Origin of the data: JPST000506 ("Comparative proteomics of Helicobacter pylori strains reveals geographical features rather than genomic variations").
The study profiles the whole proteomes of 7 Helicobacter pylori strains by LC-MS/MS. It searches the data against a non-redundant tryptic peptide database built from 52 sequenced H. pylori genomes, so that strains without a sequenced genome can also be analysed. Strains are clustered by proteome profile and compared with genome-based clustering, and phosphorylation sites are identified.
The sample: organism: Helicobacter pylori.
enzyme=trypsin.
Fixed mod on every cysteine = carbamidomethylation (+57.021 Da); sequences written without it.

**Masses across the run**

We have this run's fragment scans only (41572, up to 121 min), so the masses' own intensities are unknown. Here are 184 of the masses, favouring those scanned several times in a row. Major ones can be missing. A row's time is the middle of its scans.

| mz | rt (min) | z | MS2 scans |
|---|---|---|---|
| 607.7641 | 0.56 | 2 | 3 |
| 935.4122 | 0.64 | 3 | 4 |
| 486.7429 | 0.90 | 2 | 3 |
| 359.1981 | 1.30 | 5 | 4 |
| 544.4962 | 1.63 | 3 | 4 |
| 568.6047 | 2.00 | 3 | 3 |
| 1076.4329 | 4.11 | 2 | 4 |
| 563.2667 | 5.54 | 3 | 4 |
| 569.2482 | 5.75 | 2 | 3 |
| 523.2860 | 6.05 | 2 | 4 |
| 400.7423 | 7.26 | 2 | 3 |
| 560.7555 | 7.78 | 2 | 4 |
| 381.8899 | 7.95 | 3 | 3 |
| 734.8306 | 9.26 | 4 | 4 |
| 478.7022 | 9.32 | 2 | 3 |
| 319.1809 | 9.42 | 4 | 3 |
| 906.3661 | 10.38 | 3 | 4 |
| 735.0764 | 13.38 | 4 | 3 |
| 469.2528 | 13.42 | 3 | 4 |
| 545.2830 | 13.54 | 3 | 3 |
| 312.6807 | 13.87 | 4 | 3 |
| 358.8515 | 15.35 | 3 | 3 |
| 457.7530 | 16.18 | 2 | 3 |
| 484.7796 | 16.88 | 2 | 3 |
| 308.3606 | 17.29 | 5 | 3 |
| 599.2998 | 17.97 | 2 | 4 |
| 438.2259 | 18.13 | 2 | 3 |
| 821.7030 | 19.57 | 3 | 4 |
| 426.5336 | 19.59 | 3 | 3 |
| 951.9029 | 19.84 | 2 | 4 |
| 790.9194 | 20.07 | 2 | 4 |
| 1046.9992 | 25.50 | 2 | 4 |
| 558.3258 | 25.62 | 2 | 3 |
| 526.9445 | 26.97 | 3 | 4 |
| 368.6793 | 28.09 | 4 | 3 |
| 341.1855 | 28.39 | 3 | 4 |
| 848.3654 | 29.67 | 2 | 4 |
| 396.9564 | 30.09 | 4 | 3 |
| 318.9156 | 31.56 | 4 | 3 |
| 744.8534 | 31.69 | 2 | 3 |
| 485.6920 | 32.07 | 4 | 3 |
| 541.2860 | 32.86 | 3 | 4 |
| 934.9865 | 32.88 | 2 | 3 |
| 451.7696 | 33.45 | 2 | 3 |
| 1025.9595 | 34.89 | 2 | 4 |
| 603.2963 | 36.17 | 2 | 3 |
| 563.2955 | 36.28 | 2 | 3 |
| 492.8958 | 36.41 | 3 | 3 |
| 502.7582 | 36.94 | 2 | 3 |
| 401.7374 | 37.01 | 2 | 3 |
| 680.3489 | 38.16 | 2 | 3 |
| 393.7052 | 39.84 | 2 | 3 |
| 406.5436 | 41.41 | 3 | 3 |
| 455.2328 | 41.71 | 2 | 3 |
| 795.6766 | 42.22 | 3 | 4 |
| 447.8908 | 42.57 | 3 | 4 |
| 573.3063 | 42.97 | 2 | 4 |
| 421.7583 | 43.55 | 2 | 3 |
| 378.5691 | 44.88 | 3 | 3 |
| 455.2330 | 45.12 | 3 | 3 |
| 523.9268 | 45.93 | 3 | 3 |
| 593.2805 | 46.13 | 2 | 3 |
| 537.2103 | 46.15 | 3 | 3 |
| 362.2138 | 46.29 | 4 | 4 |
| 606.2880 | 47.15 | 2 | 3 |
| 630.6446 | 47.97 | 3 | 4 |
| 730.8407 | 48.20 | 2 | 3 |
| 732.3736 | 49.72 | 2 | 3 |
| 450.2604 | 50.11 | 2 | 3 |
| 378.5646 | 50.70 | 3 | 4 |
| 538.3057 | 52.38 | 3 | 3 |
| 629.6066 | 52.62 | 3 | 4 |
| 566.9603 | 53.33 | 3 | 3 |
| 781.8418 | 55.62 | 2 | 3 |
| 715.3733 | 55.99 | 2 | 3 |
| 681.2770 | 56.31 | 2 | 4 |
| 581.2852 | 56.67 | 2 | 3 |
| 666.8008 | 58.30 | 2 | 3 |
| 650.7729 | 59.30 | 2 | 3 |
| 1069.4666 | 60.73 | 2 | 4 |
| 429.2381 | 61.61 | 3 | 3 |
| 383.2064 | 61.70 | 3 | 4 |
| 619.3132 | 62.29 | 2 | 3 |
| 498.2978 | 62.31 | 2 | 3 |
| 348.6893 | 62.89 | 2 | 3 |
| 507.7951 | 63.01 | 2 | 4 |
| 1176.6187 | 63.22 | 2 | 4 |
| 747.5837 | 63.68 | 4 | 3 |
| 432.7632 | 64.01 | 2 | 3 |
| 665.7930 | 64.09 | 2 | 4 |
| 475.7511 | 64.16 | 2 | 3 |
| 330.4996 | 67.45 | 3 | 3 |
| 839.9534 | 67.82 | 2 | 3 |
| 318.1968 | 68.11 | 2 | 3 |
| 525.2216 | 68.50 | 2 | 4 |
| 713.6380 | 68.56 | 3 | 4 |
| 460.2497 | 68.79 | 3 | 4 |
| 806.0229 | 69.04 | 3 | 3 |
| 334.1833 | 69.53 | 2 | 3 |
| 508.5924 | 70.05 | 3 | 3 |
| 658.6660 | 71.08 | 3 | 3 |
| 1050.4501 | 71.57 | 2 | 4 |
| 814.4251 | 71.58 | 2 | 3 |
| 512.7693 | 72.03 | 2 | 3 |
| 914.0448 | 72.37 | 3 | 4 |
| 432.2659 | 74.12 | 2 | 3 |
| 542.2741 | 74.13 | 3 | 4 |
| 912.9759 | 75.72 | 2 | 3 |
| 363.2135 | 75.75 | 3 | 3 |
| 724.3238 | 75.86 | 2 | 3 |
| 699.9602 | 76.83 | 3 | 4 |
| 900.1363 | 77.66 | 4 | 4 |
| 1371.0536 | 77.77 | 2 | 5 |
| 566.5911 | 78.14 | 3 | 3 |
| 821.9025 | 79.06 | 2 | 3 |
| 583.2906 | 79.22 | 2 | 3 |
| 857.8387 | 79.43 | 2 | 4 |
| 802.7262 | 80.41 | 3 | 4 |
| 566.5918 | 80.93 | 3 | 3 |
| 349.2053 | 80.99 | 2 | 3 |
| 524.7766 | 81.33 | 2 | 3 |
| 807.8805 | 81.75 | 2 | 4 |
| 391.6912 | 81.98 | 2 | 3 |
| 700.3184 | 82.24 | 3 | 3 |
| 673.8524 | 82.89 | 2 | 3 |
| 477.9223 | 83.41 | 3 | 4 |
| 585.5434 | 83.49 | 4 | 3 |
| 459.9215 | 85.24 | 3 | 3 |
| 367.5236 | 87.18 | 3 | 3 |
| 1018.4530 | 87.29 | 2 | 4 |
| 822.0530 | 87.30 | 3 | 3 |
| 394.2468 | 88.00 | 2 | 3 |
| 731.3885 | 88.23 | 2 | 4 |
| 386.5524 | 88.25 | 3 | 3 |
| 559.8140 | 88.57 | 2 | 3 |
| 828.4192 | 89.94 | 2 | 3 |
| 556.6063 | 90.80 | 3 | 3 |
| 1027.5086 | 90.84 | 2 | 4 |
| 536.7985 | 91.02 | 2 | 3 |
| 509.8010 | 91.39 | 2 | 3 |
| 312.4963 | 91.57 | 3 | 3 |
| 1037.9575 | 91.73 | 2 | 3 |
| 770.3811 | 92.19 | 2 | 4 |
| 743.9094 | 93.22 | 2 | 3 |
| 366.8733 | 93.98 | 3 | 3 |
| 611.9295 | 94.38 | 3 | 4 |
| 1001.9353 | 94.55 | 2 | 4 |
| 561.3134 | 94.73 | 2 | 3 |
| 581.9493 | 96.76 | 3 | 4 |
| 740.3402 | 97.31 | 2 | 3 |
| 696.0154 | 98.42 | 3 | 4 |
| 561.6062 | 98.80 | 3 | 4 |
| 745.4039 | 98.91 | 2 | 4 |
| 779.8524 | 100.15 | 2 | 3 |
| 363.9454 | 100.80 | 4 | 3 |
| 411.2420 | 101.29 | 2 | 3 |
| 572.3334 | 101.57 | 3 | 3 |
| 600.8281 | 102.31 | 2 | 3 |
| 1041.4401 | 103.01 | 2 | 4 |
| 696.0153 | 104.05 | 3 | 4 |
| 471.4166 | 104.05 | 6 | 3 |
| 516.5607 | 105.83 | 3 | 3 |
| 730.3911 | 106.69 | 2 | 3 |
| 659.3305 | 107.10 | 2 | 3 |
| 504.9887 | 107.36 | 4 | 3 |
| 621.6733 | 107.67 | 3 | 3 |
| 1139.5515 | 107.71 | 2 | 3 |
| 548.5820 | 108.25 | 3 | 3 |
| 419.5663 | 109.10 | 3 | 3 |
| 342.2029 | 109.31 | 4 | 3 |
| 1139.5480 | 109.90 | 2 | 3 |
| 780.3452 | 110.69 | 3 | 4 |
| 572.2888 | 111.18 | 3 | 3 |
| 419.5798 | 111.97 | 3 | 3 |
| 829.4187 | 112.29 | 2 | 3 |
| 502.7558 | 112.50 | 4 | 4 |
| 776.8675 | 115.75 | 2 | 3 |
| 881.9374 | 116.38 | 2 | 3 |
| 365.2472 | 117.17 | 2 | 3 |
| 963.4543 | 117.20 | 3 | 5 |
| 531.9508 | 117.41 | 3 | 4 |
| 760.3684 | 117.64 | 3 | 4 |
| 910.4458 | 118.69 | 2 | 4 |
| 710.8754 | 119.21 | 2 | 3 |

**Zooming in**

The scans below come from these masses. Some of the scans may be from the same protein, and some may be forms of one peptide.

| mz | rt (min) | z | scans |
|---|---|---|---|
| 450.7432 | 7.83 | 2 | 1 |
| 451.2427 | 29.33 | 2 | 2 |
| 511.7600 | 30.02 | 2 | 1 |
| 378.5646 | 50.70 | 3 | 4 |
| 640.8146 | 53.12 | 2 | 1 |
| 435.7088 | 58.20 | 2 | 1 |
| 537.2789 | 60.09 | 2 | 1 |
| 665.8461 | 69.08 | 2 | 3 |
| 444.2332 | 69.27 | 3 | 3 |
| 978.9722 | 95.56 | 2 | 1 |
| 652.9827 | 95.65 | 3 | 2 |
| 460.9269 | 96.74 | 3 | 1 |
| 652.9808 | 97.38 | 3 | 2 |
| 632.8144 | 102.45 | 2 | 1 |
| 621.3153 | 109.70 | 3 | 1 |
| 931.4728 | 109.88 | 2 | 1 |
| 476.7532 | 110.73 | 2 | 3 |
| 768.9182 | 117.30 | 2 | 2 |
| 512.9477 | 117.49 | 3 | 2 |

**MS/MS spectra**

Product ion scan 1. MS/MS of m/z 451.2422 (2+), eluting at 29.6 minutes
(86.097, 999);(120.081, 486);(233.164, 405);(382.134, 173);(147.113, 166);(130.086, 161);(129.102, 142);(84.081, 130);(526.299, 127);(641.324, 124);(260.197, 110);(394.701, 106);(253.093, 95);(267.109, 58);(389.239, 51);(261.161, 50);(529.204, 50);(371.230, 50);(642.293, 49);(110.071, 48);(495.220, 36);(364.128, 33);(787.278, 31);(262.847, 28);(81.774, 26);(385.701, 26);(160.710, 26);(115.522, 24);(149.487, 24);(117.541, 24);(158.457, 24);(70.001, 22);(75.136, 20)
Marked peaks: 147.113 y1 | 260.197 y2 | 389.239 y3 | 526.299 y4 | 641.324 y5 | 394.701 y6++ | 261.161 b2 | 642.293 b5 | 129.102 y1-H2O | 130.086 y1-NH3 | 371.230 y3-H2O | 385.701 y6-H2O++ | 233.164 a2 | 253.093 int DH | 267.109 int HE | 364.128 int DHE-H2O | 382.134 int DHE | 495.220 int DHEL | 529.204 int FDHE | 84.081 imm(K-NH3) | 86.097 imm(L/I) | 110.071 imm(H) | 120.081 imm(F)
Assignment: LFDHELK (99%)

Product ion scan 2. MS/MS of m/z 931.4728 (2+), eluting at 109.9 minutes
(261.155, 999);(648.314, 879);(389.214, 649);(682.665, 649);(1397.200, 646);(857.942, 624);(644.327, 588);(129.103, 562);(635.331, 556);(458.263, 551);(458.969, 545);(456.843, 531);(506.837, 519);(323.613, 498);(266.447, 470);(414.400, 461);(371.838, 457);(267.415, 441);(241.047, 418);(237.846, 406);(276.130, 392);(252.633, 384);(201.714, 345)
Marked peaks: 261.155 y2 | 389.214 y3 | 648.314 y5 | 458.263 b4 | 644.327 b6 | 129.103 y1-H2O
Assignment: KSEIGETLNIECVQNK (45%) or KSELGETLNIECVQNK (45%)
Mass alone cannot separate the I and L versions.

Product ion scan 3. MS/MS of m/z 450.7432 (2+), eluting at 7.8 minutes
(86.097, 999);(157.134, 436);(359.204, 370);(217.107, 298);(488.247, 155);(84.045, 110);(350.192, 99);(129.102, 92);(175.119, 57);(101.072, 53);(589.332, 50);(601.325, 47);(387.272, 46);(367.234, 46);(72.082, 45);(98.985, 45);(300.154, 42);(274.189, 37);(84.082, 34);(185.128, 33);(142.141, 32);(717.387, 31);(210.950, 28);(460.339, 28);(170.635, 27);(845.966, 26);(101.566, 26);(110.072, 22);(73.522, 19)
Marked peaks: 175.119 y1 | 359.204 y3 | 488.247 y4 | 601.325 y5 | 300.154 b3 | 84.045 imm(E-H2O) | 86.097 imm(L/I)
Assignment: EGLIEPSR (95%)

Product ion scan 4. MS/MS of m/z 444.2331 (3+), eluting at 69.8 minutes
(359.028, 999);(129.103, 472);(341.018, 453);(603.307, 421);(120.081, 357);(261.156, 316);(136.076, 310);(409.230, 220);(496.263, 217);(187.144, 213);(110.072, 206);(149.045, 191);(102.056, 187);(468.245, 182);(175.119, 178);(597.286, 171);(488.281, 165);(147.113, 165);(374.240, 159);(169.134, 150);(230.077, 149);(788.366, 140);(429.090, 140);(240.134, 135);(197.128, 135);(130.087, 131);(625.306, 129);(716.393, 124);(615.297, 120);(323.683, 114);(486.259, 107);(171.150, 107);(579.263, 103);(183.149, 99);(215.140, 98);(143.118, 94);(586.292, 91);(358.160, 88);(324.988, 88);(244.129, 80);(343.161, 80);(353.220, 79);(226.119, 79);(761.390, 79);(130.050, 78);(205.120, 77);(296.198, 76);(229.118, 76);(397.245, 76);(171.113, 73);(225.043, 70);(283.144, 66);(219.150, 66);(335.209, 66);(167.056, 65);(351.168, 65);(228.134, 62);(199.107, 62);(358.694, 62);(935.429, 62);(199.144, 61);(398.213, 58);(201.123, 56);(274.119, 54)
Marked peaks: 147.113 y1 | 261.156 y2 | 374.240 y3 | 488.281 y4 | 603.307 y5 | 716.393 y6 | 486.259 b4 | 615.297 b5 | 129.103 y1-H2O | 130.087 y1-NH3 | 244.129 y2-NH3 | 240.134 b2-H2O | 353.220 b3-H2O | 468.245 b4-H2O | 597.286 b5-H2O | 102.056 a1 | 343.161 int LDN | 358.160 int LDE
Assignment: EKLDELDNLNK (99%)
Probably co-isolated: TPVVFYESPHR (3+, m/z 444.56): 175.119 y1 | 199.107 b2 | 397.245 b4 | 409.230 y3 | 496.263 y4 | 625.306 y5 | 788.366 y6

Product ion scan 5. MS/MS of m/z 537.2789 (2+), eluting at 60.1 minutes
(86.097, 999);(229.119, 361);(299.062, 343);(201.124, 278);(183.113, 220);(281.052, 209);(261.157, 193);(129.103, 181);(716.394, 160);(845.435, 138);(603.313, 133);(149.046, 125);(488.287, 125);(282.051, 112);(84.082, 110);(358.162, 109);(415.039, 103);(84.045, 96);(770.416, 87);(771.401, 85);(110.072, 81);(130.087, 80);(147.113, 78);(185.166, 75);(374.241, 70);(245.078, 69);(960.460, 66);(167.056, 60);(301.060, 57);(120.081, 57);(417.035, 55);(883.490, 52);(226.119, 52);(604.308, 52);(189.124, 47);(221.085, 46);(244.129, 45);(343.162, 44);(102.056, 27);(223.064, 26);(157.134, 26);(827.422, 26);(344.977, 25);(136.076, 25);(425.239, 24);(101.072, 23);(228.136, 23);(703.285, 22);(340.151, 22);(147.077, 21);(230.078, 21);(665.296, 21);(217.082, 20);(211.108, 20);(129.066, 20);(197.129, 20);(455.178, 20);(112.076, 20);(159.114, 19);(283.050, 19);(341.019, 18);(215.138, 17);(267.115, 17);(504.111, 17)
Compared with scan 4, this peptide measures about 257.13 Da lighter. Shared peaks include scan 4's y1, y2, y3, y4, y5 and y6. Moved by the same mass: that scan's b4 to 229.119 (b2 here), b5 to 358.162 (b3 here).
Marked peaks: 147.113 y1 | 261.157 y2 | 374.241 y3 | 488.287 y4 | 603.313 y5 | 716.394 y6 | 845.435 y7 | 960.460 y8 | 229.119 b2 | 358.162 b3 | 129.103 y1-H2O | 130.087 y1-NH3 | 244.129 y2-NH3 | 827.422 y7-H2O | 211.108 b2-H2O | 340.151 b3-H2O | 201.124 a2 | 217.082 int DE-CO | 228.136 int NL | 230.078 int DN | 245.078 int DE | 343.162 int LDN | 84.045 imm(E-H2O) | 84.082 imm(K-NH3) | 86.097 imm(L/I) | 102.056 imm(E)
Assignment: LDELDNLNK (99%)

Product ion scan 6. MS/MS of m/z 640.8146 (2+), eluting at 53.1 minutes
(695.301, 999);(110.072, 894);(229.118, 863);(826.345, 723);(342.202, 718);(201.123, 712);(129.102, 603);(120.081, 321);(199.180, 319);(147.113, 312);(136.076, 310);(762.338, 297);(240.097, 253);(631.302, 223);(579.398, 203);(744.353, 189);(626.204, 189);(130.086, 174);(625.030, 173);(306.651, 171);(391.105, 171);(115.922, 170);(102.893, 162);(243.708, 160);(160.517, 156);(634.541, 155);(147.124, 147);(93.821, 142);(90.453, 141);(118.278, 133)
Marked peaks: 147.113 y1 | 695.301 y7 | 826.345 y8 | 229.118 b2 | 342.202 b3 | 129.102 y1-H2O | 130.086 y1-NH3 | 631.302 y7-CH4SO | 201.123 a2
Assignment: EVIIMGGASM[+15.9949]EK (90%)

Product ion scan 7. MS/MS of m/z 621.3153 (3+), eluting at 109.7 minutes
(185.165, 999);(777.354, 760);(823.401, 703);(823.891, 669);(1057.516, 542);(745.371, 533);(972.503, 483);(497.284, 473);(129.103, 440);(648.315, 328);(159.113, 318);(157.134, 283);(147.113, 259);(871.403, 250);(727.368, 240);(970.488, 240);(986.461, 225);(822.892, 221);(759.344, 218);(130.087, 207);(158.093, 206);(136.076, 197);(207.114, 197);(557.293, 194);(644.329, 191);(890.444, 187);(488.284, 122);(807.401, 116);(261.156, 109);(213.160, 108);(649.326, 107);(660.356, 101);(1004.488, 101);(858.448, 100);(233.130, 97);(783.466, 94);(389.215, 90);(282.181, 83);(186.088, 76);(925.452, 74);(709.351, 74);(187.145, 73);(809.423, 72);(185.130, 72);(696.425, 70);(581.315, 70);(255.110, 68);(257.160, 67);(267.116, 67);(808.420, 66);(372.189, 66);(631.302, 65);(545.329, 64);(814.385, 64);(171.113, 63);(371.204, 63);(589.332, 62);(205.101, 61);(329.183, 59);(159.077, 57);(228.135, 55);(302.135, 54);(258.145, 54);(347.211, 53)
Marked peaks: 147.113 y1 | 261.156 y2 | 389.215 y3 | 488.284 y4 | 648.315 y5 | 777.354 y6 | 890.444 y7 | 1004.488 y8 | 258.145 b5++ | 644.329 b6 | 745.371 b7 | 858.448 b8 | 972.503 b9 | 129.103 y1-H2O | 130.087 y1-NH3 | 371.204 y3-H2O | 372.189 y3-NH3 | 759.344 y6-H2O | 986.461 y8-H2O | 727.368 b7-H2O | 329.183 int TLN
Assignment: KSEIGETLNIECVQNK (50%) or KSELGETLNIECVQNK (50%)
Mass alone cannot separate the I and L versions.
Probably co-isolated: NASFYDGEVLK (2+, m/z 621.80): 186.088 b2 | 545.329 y5 | 660.356 y6 | 970.488 y8 | 1057.516 y9

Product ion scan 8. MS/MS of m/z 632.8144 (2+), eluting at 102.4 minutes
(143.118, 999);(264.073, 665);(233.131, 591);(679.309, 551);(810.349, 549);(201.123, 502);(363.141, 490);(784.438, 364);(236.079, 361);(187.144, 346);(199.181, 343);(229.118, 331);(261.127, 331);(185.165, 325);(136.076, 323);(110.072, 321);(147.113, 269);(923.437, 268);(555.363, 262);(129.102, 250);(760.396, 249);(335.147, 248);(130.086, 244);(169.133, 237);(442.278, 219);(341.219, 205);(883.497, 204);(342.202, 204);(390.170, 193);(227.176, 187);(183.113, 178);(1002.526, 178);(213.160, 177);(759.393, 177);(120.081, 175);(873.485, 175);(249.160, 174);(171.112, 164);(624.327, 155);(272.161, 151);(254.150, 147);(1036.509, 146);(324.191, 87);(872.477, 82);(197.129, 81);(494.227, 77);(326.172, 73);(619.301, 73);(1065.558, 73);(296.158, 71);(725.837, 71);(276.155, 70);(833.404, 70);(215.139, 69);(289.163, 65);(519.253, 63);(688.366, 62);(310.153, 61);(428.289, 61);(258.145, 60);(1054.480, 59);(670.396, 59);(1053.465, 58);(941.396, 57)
Against scan 6, this peptide measures about 16.00 Da lighter. Shared peaks include that scan's b2, b3 and y1. Shifted by that mass: that scan's y7 to 679.309, y8 to 810.349.
Marked peaks: 147.113 y1 | 276.155 y2 | 494.227 y4 | 679.309 y7 | 810.349 y8 | 923.437 y9 | 1036.509 y10 | 229.118 b2 | 342.202 b3 | 129.102 y1-H2O | 130.086 y1-NH3 | 258.145 y2-H2O | 390.170 y3-NH3 | 324.191 b3-H2O | 201.123 a2
Assignment: EVIIMGGASMEK (90%)

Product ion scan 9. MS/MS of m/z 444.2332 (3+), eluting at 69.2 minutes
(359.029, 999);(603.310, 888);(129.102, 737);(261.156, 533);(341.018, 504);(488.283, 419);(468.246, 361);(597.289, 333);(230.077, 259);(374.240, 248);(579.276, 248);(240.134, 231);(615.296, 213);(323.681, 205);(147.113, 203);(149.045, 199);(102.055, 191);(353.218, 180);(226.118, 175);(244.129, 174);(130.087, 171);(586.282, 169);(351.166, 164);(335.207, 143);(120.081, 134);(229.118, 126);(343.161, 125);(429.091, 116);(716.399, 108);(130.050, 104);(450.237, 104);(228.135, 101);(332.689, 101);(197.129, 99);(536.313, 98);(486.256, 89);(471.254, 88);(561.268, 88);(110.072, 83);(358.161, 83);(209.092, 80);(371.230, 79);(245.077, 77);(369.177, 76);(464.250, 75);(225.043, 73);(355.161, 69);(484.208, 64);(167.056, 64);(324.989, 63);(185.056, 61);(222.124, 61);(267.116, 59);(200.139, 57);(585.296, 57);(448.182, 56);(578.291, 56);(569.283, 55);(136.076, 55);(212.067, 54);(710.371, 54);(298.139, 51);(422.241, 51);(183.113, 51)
The same precursor as scan 4. Recurring here: scan 4's b4, b5, y1, y2, y3, y4, y5 and y6.
Marked peaks: 147.113 y1 | 261.156 y2 | 374.240 y3 | 488.283 y4 | 603.310 y5 | 716.399 y6 | 371.230 b3 | 486.256 b4 | 615.296 b5 | 129.102 y1-H2O | 130.087 y1-NH3 | 244.129 y2-NH3 | 471.254 y4-NH3 | 585.296 y5-H2O | 586.282 y5-NH3 | 240.134 b2-H2O | 353.218 b3-H2O | 468.246 b4-H2O | 597.289 b5-H2O | 710.371 b6-H2O | 102.055 a1 | 200.139 int NL-CO | 228.135 int NL | 229.118 int LD | 230.077 int DN | 245.077 int DE | 343.161 int LDN | 358.161 int LDE
Assignment: EKLDELDNLNK (99%)

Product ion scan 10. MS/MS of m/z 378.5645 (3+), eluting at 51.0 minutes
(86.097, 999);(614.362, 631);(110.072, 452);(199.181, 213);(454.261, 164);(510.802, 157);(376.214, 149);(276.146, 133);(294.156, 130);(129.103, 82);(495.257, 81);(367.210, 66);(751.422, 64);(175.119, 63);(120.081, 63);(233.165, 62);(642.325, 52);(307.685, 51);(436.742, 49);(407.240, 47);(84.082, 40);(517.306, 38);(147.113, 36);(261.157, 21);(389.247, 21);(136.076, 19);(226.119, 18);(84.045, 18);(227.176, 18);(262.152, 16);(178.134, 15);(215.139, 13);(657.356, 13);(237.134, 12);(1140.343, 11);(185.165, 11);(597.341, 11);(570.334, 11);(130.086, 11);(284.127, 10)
Marked peaks: 175.119 y1 | 389.247 y3 | 517.306 y4 | 614.362 y5 | 307.685 y5++ | 751.422 y6 | 376.214 y6++ | 454.261 y8++ | 510.802 y9++ | 227.176 b2 | 597.341 y5-NH3 | 367.210 y6-H2O++ | 199.181 a2 | 215.139 int TL | 226.119 int PQ | 237.134 int VH | 294.156 int GVH | 407.240 int LGVH | 84.045 imm(Q-NH3) | 86.097 imm(L/I) | 110.072 imm(H)
Assignment: ILGVHPQTLR (99%)

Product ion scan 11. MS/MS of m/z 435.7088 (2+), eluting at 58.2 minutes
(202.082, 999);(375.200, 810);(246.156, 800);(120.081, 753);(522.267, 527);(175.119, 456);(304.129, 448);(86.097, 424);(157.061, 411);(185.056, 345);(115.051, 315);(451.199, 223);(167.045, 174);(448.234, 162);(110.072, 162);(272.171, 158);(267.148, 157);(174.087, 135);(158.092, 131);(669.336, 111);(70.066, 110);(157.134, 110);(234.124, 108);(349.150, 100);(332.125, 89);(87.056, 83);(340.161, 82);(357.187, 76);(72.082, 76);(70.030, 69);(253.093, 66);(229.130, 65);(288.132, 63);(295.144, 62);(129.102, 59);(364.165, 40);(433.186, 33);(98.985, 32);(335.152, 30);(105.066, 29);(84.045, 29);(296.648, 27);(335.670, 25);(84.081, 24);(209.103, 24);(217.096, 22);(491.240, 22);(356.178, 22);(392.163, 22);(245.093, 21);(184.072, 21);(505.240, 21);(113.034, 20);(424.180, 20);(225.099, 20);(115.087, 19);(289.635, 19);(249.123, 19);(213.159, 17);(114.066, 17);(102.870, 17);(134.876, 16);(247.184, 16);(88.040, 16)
Marked peaks: 175.119 y1 | 246.156 y2 | 375.200 y3 | 522.267 y4 | 669.336 y5 | 202.082 b2 | 349.150 b3 | 158.092 y1-NH3 | 229.130 y2-NH3 | 357.187 y3-H2O | 505.240 y4-NH3 | 184.072 b2-H2O | 185.056 b2-NH3 | 332.125 b3-NH3 | 174.087 a2 | 267.148 int FF-CO | 295.144 int FF | 84.045 imm(E-H2O) | 87.056 imm(N) | 120.081 imm(F)
Assignment: SNFFEAR (99%)

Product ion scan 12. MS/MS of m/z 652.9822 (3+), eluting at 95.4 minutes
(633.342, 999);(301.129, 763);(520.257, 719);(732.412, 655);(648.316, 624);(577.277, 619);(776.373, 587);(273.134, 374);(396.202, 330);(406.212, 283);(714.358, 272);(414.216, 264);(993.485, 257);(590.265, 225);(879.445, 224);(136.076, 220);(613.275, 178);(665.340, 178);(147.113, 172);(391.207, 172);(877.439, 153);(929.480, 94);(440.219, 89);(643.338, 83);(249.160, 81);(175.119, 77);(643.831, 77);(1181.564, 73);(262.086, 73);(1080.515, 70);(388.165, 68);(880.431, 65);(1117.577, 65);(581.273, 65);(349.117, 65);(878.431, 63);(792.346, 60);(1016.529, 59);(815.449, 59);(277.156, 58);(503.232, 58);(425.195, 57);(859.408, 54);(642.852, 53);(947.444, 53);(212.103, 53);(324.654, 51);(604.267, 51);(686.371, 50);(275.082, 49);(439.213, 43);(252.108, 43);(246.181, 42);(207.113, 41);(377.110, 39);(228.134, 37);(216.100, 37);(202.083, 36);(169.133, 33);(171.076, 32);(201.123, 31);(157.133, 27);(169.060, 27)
Marked peaks: 147.113 y1 | 246.181 y2 | 406.212 y3 | 520.257 y4 | 633.342 y5 | 732.412 y6 | 879.445 y7 | 440.219 y7++ | 993.485 y8 | 1080.515 y9 | 1181.564 y10 | 301.129 b2 | 414.216 b3 | 577.277 b4 | 648.316 b5 | 324.654 b5++ | 776.373 b6 | 439.213 b7++ | 613.275 b10++ | 503.232 y4-NH3 | 815.449 y7-CH4SO | 396.202 b3-H2O | 859.408 b7-H2O | 604.267 b10-H2O++ | 273.134 a2 | 202.083 int SN | 228.134 int IN | 249.160 int YL-CO | 262.086 int NM[+15.9949] | 275.082 int NC | 277.156 int YL | 349.117 int SNM[+15.9949] | 388.165 int INC | 136.076 imm(Y)
Assignment: HYLYAQTSNM[+15.9949]VINCVK (99%)

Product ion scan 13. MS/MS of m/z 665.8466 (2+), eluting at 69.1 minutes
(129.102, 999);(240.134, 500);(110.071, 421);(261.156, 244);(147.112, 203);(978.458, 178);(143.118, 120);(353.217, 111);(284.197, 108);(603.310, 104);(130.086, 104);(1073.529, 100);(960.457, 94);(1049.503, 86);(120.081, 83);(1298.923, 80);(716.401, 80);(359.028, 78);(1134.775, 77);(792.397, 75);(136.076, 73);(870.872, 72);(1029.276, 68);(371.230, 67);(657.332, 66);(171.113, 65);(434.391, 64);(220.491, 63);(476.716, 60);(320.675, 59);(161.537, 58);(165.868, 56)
Same neutral mass as scan 9, at another charge and at about the same time. Recurring here: scan 9's b3, y1, y2, y5 and y6.
Marked peaks: 147.112 y1 | 261.156 y2 | 603.310 y5 | 716.401 y6 | 960.457 y8 | 1073.529 y9 | 371.230 b3 | 129.102 y1-H2O | 130.086 y1-NH3 | 240.134 b2-H2O | 353.217 b3-H2O | 657.332 precursor-NH3++
Assignment: EKLDELDNLNK (99%)

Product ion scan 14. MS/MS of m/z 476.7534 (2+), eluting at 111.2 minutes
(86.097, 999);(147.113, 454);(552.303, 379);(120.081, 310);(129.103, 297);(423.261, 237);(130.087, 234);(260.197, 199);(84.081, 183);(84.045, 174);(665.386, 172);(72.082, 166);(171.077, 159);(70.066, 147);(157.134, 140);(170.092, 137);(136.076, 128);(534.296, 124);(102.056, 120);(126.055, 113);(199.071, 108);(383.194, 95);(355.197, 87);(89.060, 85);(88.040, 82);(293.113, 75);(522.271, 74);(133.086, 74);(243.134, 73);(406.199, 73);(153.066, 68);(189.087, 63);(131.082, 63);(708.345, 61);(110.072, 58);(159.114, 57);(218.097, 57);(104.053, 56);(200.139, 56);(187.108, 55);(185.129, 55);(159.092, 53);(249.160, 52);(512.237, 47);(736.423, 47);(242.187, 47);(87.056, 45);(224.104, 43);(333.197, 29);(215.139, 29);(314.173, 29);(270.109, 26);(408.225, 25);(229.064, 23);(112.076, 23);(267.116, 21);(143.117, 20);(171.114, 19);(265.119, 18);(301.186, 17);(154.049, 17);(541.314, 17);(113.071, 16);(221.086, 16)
Marked peaks: 147.113 y1 | 260.197 y2 | 423.261 y3 | 552.303 y4 | 665.386 y5 | 333.197 y5++ | 736.423 y6 | 129.103 y1-H2O | 130.087 y1-NH3 | 242.187 y2-H2O | 534.296 y4-H2O | 199.071 b2-H2O | 270.109 b3-H2O | 383.194 b4-H2O | 512.237 b5-H2O | 102.056 a1 | 189.087 a2 | 157.134 int AL-CO | 185.129 int AL | 215.139 int LE-CO | 243.134 int LE | 265.119 int EY-CO | 293.113 int EY | 314.173 int ALE | 406.199 int LEY | 84.045 imm(E-H2O) | 84.081 imm(K-NH3) | 86.097 imm(L/I) | 136.076 imm(Y)
Assignment: ESALEYLK (99%)

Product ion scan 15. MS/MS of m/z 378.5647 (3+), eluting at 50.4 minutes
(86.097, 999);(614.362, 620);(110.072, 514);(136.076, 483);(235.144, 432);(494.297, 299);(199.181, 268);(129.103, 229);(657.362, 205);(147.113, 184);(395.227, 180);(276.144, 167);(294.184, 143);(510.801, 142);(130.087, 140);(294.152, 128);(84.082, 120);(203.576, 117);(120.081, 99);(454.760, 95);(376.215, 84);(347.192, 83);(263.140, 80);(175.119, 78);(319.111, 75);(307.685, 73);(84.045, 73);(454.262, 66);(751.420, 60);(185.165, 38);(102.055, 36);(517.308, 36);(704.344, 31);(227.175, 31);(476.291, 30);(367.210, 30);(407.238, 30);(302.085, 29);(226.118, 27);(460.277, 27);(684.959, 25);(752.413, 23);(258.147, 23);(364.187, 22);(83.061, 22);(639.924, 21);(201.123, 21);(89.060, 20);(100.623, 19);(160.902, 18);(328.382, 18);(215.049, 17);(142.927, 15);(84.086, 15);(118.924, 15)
Same precursor as scan 10. The peaks in common include that scan's y1, y4, y5, y5++, y6, y6++, y8++ and y9++.
Marked peaks: 175.119 y1 | 517.308 y4 | 614.362 y5 | 307.685 y5++ | 751.420 y6 | 376.215 y6++ | 454.262 y8++ | 510.801 y9++ | 227.175 b2 | 367.210 y6-H2O++ | 199.181 a2 | 226.118 int PQ | 407.238 int LGVH | 84.045 imm(Q-NH3) | 86.097 imm(L/I) | 110.072 imm(H)
Assignment: ILGVHPQTLR (99%)

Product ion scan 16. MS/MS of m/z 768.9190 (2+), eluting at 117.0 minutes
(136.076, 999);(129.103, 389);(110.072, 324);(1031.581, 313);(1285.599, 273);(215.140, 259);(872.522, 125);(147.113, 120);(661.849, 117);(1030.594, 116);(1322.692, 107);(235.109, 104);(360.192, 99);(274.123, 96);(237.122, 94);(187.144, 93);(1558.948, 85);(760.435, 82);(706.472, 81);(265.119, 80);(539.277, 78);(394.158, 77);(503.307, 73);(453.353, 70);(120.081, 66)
Marked peaks: 147.113 y1 | 872.522 y7 | 1030.594 y9 | 1322.692 y11 | 661.849 y11++ | 215.140 b2 | 129.103 y1-H2O | 360.192 b3-H2O | 187.144 a2 | 237.122 int TY-CO | 265.119 int TY | 394.158 int TYE | 136.076 imm(Y)
Assignment: LTYESALQQDLKK (90%)

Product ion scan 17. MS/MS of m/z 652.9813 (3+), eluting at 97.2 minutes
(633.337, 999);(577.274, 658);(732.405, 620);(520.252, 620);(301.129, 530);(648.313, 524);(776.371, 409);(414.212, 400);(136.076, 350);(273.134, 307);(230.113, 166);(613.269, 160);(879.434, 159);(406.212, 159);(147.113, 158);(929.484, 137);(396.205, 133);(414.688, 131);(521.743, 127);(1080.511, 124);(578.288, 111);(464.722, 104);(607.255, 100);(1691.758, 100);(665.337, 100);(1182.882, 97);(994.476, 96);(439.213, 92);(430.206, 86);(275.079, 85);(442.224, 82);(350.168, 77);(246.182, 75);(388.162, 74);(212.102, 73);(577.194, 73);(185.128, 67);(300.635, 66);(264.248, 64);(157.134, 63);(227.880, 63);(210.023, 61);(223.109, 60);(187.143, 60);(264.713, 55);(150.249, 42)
Same precursor as scan 12, but 2 min later. Recurring here: that scan's y1, y2, y3, y4, y5, y6, y7 and y9.
Marked peaks: 147.113 y1 | 246.182 y2 | 406.212 y3 | 520.252 y4 | 633.337 y5 | 732.405 y6 | 879.434 y7 | 1080.511 y9 | 301.129 b2 | 414.212 b3 | 577.274 b4 | 648.313 b5 | 776.371 b6 | 439.213 b7++ | 613.269 b10++ | 929.484 y8-CH4SO | 396.205 b3-H2O | 430.206 b7-H2O++ | 273.134 a2 | 212.102 int QT-H2O | 230.113 int QT | 275.079 int NC | 388.162 int INC | 136.076 imm(Y)
Assignment: HYLYAQTSNM[+15.9949]VINCVK (99%)

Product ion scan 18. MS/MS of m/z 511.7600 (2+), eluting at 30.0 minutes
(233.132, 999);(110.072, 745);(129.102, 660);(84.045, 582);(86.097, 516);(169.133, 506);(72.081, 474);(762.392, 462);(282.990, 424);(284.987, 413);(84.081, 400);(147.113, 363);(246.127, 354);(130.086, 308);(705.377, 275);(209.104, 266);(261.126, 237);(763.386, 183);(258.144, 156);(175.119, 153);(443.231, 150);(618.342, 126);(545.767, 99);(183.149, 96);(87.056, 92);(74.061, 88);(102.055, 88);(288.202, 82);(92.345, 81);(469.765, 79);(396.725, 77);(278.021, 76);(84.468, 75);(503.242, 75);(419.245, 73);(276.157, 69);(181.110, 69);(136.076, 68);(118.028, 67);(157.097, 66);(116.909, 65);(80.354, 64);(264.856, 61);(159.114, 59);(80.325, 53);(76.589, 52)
Marked peaks: 175.119 y1 | 288.202 y2 | 419.245 y3 | 618.342 y5 | 705.377 y6 | 762.392 y7 | 261.126 b2 | 233.132 a2 | 503.242 precursor-NH3++ | 258.144 int LGS | 84.045 imm(Q-NH3) | 86.097 imm(L/I)
Assignment: M[+15.9949]LGSAQMIR (99%)

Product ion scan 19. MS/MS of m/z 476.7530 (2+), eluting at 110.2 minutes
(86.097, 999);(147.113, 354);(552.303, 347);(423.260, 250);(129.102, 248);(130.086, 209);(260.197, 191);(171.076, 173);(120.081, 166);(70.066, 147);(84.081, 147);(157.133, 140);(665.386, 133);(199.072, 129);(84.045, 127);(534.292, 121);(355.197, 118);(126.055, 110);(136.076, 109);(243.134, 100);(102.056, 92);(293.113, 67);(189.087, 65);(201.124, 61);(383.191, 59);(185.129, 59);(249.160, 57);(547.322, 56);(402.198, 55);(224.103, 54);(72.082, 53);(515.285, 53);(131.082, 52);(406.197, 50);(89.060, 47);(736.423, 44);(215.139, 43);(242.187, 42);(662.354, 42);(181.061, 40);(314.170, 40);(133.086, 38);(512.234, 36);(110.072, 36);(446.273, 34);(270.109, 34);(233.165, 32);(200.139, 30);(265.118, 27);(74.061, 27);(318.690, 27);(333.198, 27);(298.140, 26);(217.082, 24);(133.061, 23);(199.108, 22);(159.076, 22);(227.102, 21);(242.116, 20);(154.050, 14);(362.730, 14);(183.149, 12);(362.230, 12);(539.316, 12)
The same precursor as scan 14. Shared peaks include scan 14's y1, y2, y3, y4, y5, y5++ and y6.
Marked peaks: 147.113 y1 | 260.197 y2 | 423.260 y3 | 552.303 y4 | 665.386 y5 | 333.198 y5++ | 736.423 y6 | 217.082 b2 | 129.102 y1-H2O | 130.086 y1-NH3 | 242.187 y2-H2O | 534.292 y4-H2O | 199.072 b2-H2O | 270.109 b3-H2O | 383.191 b4-H2O | 512.234 b5-H2O | 102.056 a1 | 189.087 a2 | 131.082 int SA-CO | 157.133 int AL-CO | 159.076 int SA | 185.129 int AL | 215.139 int LE-CO | 243.134 int LE | 265.118 int EY-CO | 293.113 int EY | 314.170 int ALE | 406.197 int LEY | 84.045 imm(E-H2O) | 84.081 imm(K-NH3) | 86.097 imm(L/I) | 136.076 imm(Y)
Assignment: ESALEYLK (99%)

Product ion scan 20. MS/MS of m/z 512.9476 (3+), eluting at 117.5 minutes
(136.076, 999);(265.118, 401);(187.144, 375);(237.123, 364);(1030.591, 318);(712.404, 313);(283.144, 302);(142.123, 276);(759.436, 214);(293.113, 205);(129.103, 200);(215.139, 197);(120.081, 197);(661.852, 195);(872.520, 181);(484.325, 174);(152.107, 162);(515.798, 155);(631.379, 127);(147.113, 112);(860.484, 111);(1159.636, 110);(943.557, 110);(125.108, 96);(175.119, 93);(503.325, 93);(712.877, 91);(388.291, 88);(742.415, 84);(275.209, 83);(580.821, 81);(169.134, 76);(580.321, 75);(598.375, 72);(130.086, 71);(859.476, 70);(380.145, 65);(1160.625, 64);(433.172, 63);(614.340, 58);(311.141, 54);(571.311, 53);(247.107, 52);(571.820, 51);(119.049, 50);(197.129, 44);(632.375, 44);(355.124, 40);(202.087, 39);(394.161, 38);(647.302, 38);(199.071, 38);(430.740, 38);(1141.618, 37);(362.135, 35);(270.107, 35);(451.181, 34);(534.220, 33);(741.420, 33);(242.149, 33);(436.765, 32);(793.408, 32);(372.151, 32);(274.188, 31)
Same neutral mass as scan 16, in a different charge state and at about the same time. Shared peaks include that scan's b2, y1, y7, y9 and y11++.
Marked peaks: 147.113 y1 | 275.209 y2 | 388.291 y3 | 503.325 y4 | 631.379 y5 | 759.436 y6 | 872.520 y7 | 436.765 y7++ | 943.557 y8 | 1030.591 y9 | 515.798 y9++ | 1159.636 y10 | 580.321 y10++ | 661.852 y11++ | 215.139 b2 | 129.103 y1-H2O | 130.086 y1-NH3 | 741.420 y6-H2O | 742.415 y6-NH3 | 1141.618 y10-H2O | 571.311 y10-H2O++ | 197.129 b2-H2O | 647.302 b6-H2O | 187.144 a2 | 237.123 int TY-CO | 242.149 int LQ | 247.107 int TY-H2O | 265.118 int TY | 293.113 int YE | 362.135 int YES-H2O | 372.151 int QQD | 380.145 int YES | 394.161 int TYE | 451.181 int YESA | 136.076 imm(Y) | 580.821 y10++ M+1
Assignment: LTYESALQQDLKK (99%)

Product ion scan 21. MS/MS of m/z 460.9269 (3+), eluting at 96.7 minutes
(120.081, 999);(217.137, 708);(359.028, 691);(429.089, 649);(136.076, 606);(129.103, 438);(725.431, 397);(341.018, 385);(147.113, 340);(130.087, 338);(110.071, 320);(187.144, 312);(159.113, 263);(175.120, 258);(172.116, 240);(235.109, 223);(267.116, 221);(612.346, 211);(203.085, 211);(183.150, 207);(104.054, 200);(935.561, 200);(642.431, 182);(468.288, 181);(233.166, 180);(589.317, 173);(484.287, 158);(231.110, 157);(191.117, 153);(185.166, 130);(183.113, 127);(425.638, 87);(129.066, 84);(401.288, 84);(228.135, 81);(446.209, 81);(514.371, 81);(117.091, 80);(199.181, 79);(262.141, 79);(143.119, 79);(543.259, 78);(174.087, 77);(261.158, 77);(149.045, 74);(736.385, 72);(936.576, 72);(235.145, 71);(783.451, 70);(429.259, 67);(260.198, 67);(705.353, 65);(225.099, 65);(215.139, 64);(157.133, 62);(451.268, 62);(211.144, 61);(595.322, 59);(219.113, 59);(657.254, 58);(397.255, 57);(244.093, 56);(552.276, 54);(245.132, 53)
Marked peaks: 147.113 y1 | 260.198 y2 | 397.255 y3 | 484.287 y4 | 612.346 y5 | 725.431 y6 | 935.561 y8 | 468.288 y8++ | 245.132 b2 | 446.209 b4 | 543.259 b5 | 129.103 y1-H2O | 130.087 y1-NH3 | 595.322 y5-NH3 | 217.137 a2 | 104.054 imm(M) | 110.071 imm(H)
Assignment: MLNSPIIQSHLK (99%)

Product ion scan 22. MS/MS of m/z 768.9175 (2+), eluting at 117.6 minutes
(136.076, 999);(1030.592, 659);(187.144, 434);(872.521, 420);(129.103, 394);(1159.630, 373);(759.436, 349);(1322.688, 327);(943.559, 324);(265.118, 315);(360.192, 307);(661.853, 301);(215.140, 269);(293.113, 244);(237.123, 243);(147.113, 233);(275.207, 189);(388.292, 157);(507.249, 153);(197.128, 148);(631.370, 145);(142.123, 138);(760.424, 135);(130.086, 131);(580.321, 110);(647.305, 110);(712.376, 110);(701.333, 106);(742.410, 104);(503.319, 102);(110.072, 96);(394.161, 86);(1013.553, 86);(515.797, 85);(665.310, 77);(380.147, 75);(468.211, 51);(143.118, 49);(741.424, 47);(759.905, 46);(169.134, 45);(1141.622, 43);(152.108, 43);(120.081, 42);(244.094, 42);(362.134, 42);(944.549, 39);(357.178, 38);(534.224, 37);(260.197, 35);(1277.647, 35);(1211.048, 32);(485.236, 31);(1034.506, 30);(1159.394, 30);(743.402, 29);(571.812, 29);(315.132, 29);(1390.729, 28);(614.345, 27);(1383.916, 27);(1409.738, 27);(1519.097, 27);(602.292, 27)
Same neutral mass as scan 20, in a different charge state and at about the same time. Recurring here: scan 20's y6, y7, y8, y9, y9++, y10, y10++ and y11++.
Marked peaks: 147.113 y1 | 275.207 y2 | 388.292 y3 | 503.319 y4 | 631.370 y5 | 759.436 y6 | 872.521 y7 | 943.559 y8 | 1030.592 y9 | 515.797 y9++ | 1159.630 y10 | 580.321 y10++ | 1322.688 y11 | 661.853 y11++ | 712.376 y12++ | 215.140 b2 | 507.249 b4 | 665.310 b6 | 1034.506 b9 | 1390.729 b12 | 129.103 y1-H2O | 130.086 y1-NH3 | 614.345 y5-NH3 | 741.424 y6-H2O | 742.410 y6-NH3 | 1013.553 y9-NH3 | 1141.622 y10-H2O | 571.812 y10-NH3++ | 197.128 b2-H2O | 360.192 b3-H2O | 647.305 b6-H2O | 187.144 a2 | 759.905 precursor-H2O++ | 237.123 int TY-CO | 244.094 int QD | 265.118 int TY | 293.113 int YE | 357.178 int QDL | 362.134 int YES-H2O | 380.147 int YES | 394.161 int TYE | 485.236 int LQQD | 136.076 imm(Y)
Assignment: LTYESALQQDLKK (99%)

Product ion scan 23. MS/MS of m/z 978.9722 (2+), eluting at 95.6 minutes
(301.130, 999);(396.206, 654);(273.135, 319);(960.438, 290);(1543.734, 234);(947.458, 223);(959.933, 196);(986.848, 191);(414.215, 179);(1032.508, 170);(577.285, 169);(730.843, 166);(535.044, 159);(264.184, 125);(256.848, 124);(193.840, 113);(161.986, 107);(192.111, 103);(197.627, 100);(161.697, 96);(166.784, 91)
Same neutral mass as scan 12, in a different charge state and at about the same time. Shared peaks include that scan's b2, b3 and b4.
Marked peaks: 1543.734 y13 | 301.130 b2 | 414.215 b3 | 577.285 b4 | 396.206 b3-H2O | 273.135 a2
Assignment: HYLYAQTSNM[+15.9949]VINCVK (60%) or another sequence or form (40%)

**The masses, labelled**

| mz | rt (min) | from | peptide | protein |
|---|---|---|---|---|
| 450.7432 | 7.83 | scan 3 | EGLIEPSR | MerR family transcriptional regulator (A0A0B2EBM6) |
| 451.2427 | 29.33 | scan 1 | LFDHELK | Uncharacterized protein (A0A2R4LDU5) |
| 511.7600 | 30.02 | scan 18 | M[+15.9949]LGSAQMIR | nrdB |
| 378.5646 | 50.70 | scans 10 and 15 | ILGVHPQTLR | MerR family transcriptional regulator (A0A0B2EBM6) |
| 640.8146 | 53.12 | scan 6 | EVIIMGGASM[+15.9949]EK | a variant or close relative of coaBC |
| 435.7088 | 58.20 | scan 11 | SNFFEAR | nrdB |
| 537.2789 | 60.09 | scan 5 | LDELDNLNK | MerR family transcriptional regulator (A0A0B2EBM6) |
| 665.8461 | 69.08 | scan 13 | EKLDELDNLNK | MerR family transcriptional regulator (A0A0B2EBM6) |
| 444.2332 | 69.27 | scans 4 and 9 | EKLDELDNLNK | MerR family transcriptional regulator (A0A0B2EBM6) |
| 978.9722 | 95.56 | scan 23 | HYLYAQTSNM[+15.9949]VINCVK (uncertain) | ureF, if the peptide is right |
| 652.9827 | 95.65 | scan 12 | HYLYAQTSNM[+15.9949]VINCVK | ureF |
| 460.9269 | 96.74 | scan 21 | MLNSPIIQSHLK | coaBC |
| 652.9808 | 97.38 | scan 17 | HYLYAQTSNM[+15.9949]VINCVK | ureF |
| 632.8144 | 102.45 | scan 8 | EVIIMGGASMEK | a variant or close relative of coaBC |
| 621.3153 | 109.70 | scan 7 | KSEIGETLNIECVQNK (I or L uncertain) | coaBC |
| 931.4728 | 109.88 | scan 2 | KSEIGETLNIECVQNK (I or L uncertain) | coaBC |
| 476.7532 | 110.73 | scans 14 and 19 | ESALEYLK | ureF |
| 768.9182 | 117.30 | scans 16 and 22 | LTYESALQQDLKK | ureF |
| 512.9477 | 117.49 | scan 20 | LTYESALQQDLKK | ureF |

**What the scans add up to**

- Scans 2, 6, 7, 8 and 21: 3 peptides of Coenzyme A biosynthesis bifunctional protein CoaBC (coaBC, A0ABD7CDD0) or of its close relatives.
- Scans 3, 4, 5, 9, 10, 13 and 15: 4 peptides of MerR family transcriptional regulator (ECC12_01440, A0A0B2EBM6). These scans cover residues 17-26, 31-38 and 79-89 of its 123 residues.
- Scans 11 and 18: 2 peptides of Ribonucleoside-diphosphate reductase subunit beta (nrdB, P55983). These scans cover residues 205-213 and 321-327 of its 341 residues.
- Scans 12, 14, 16, 17, 19, 20 and 22: 3 peptides of Urease accessory protein UreF (ureF, Q09065). These scans cover residues 67-74, 91-103 and 180-195 of its 254 residues. Scan 23 may belong here too.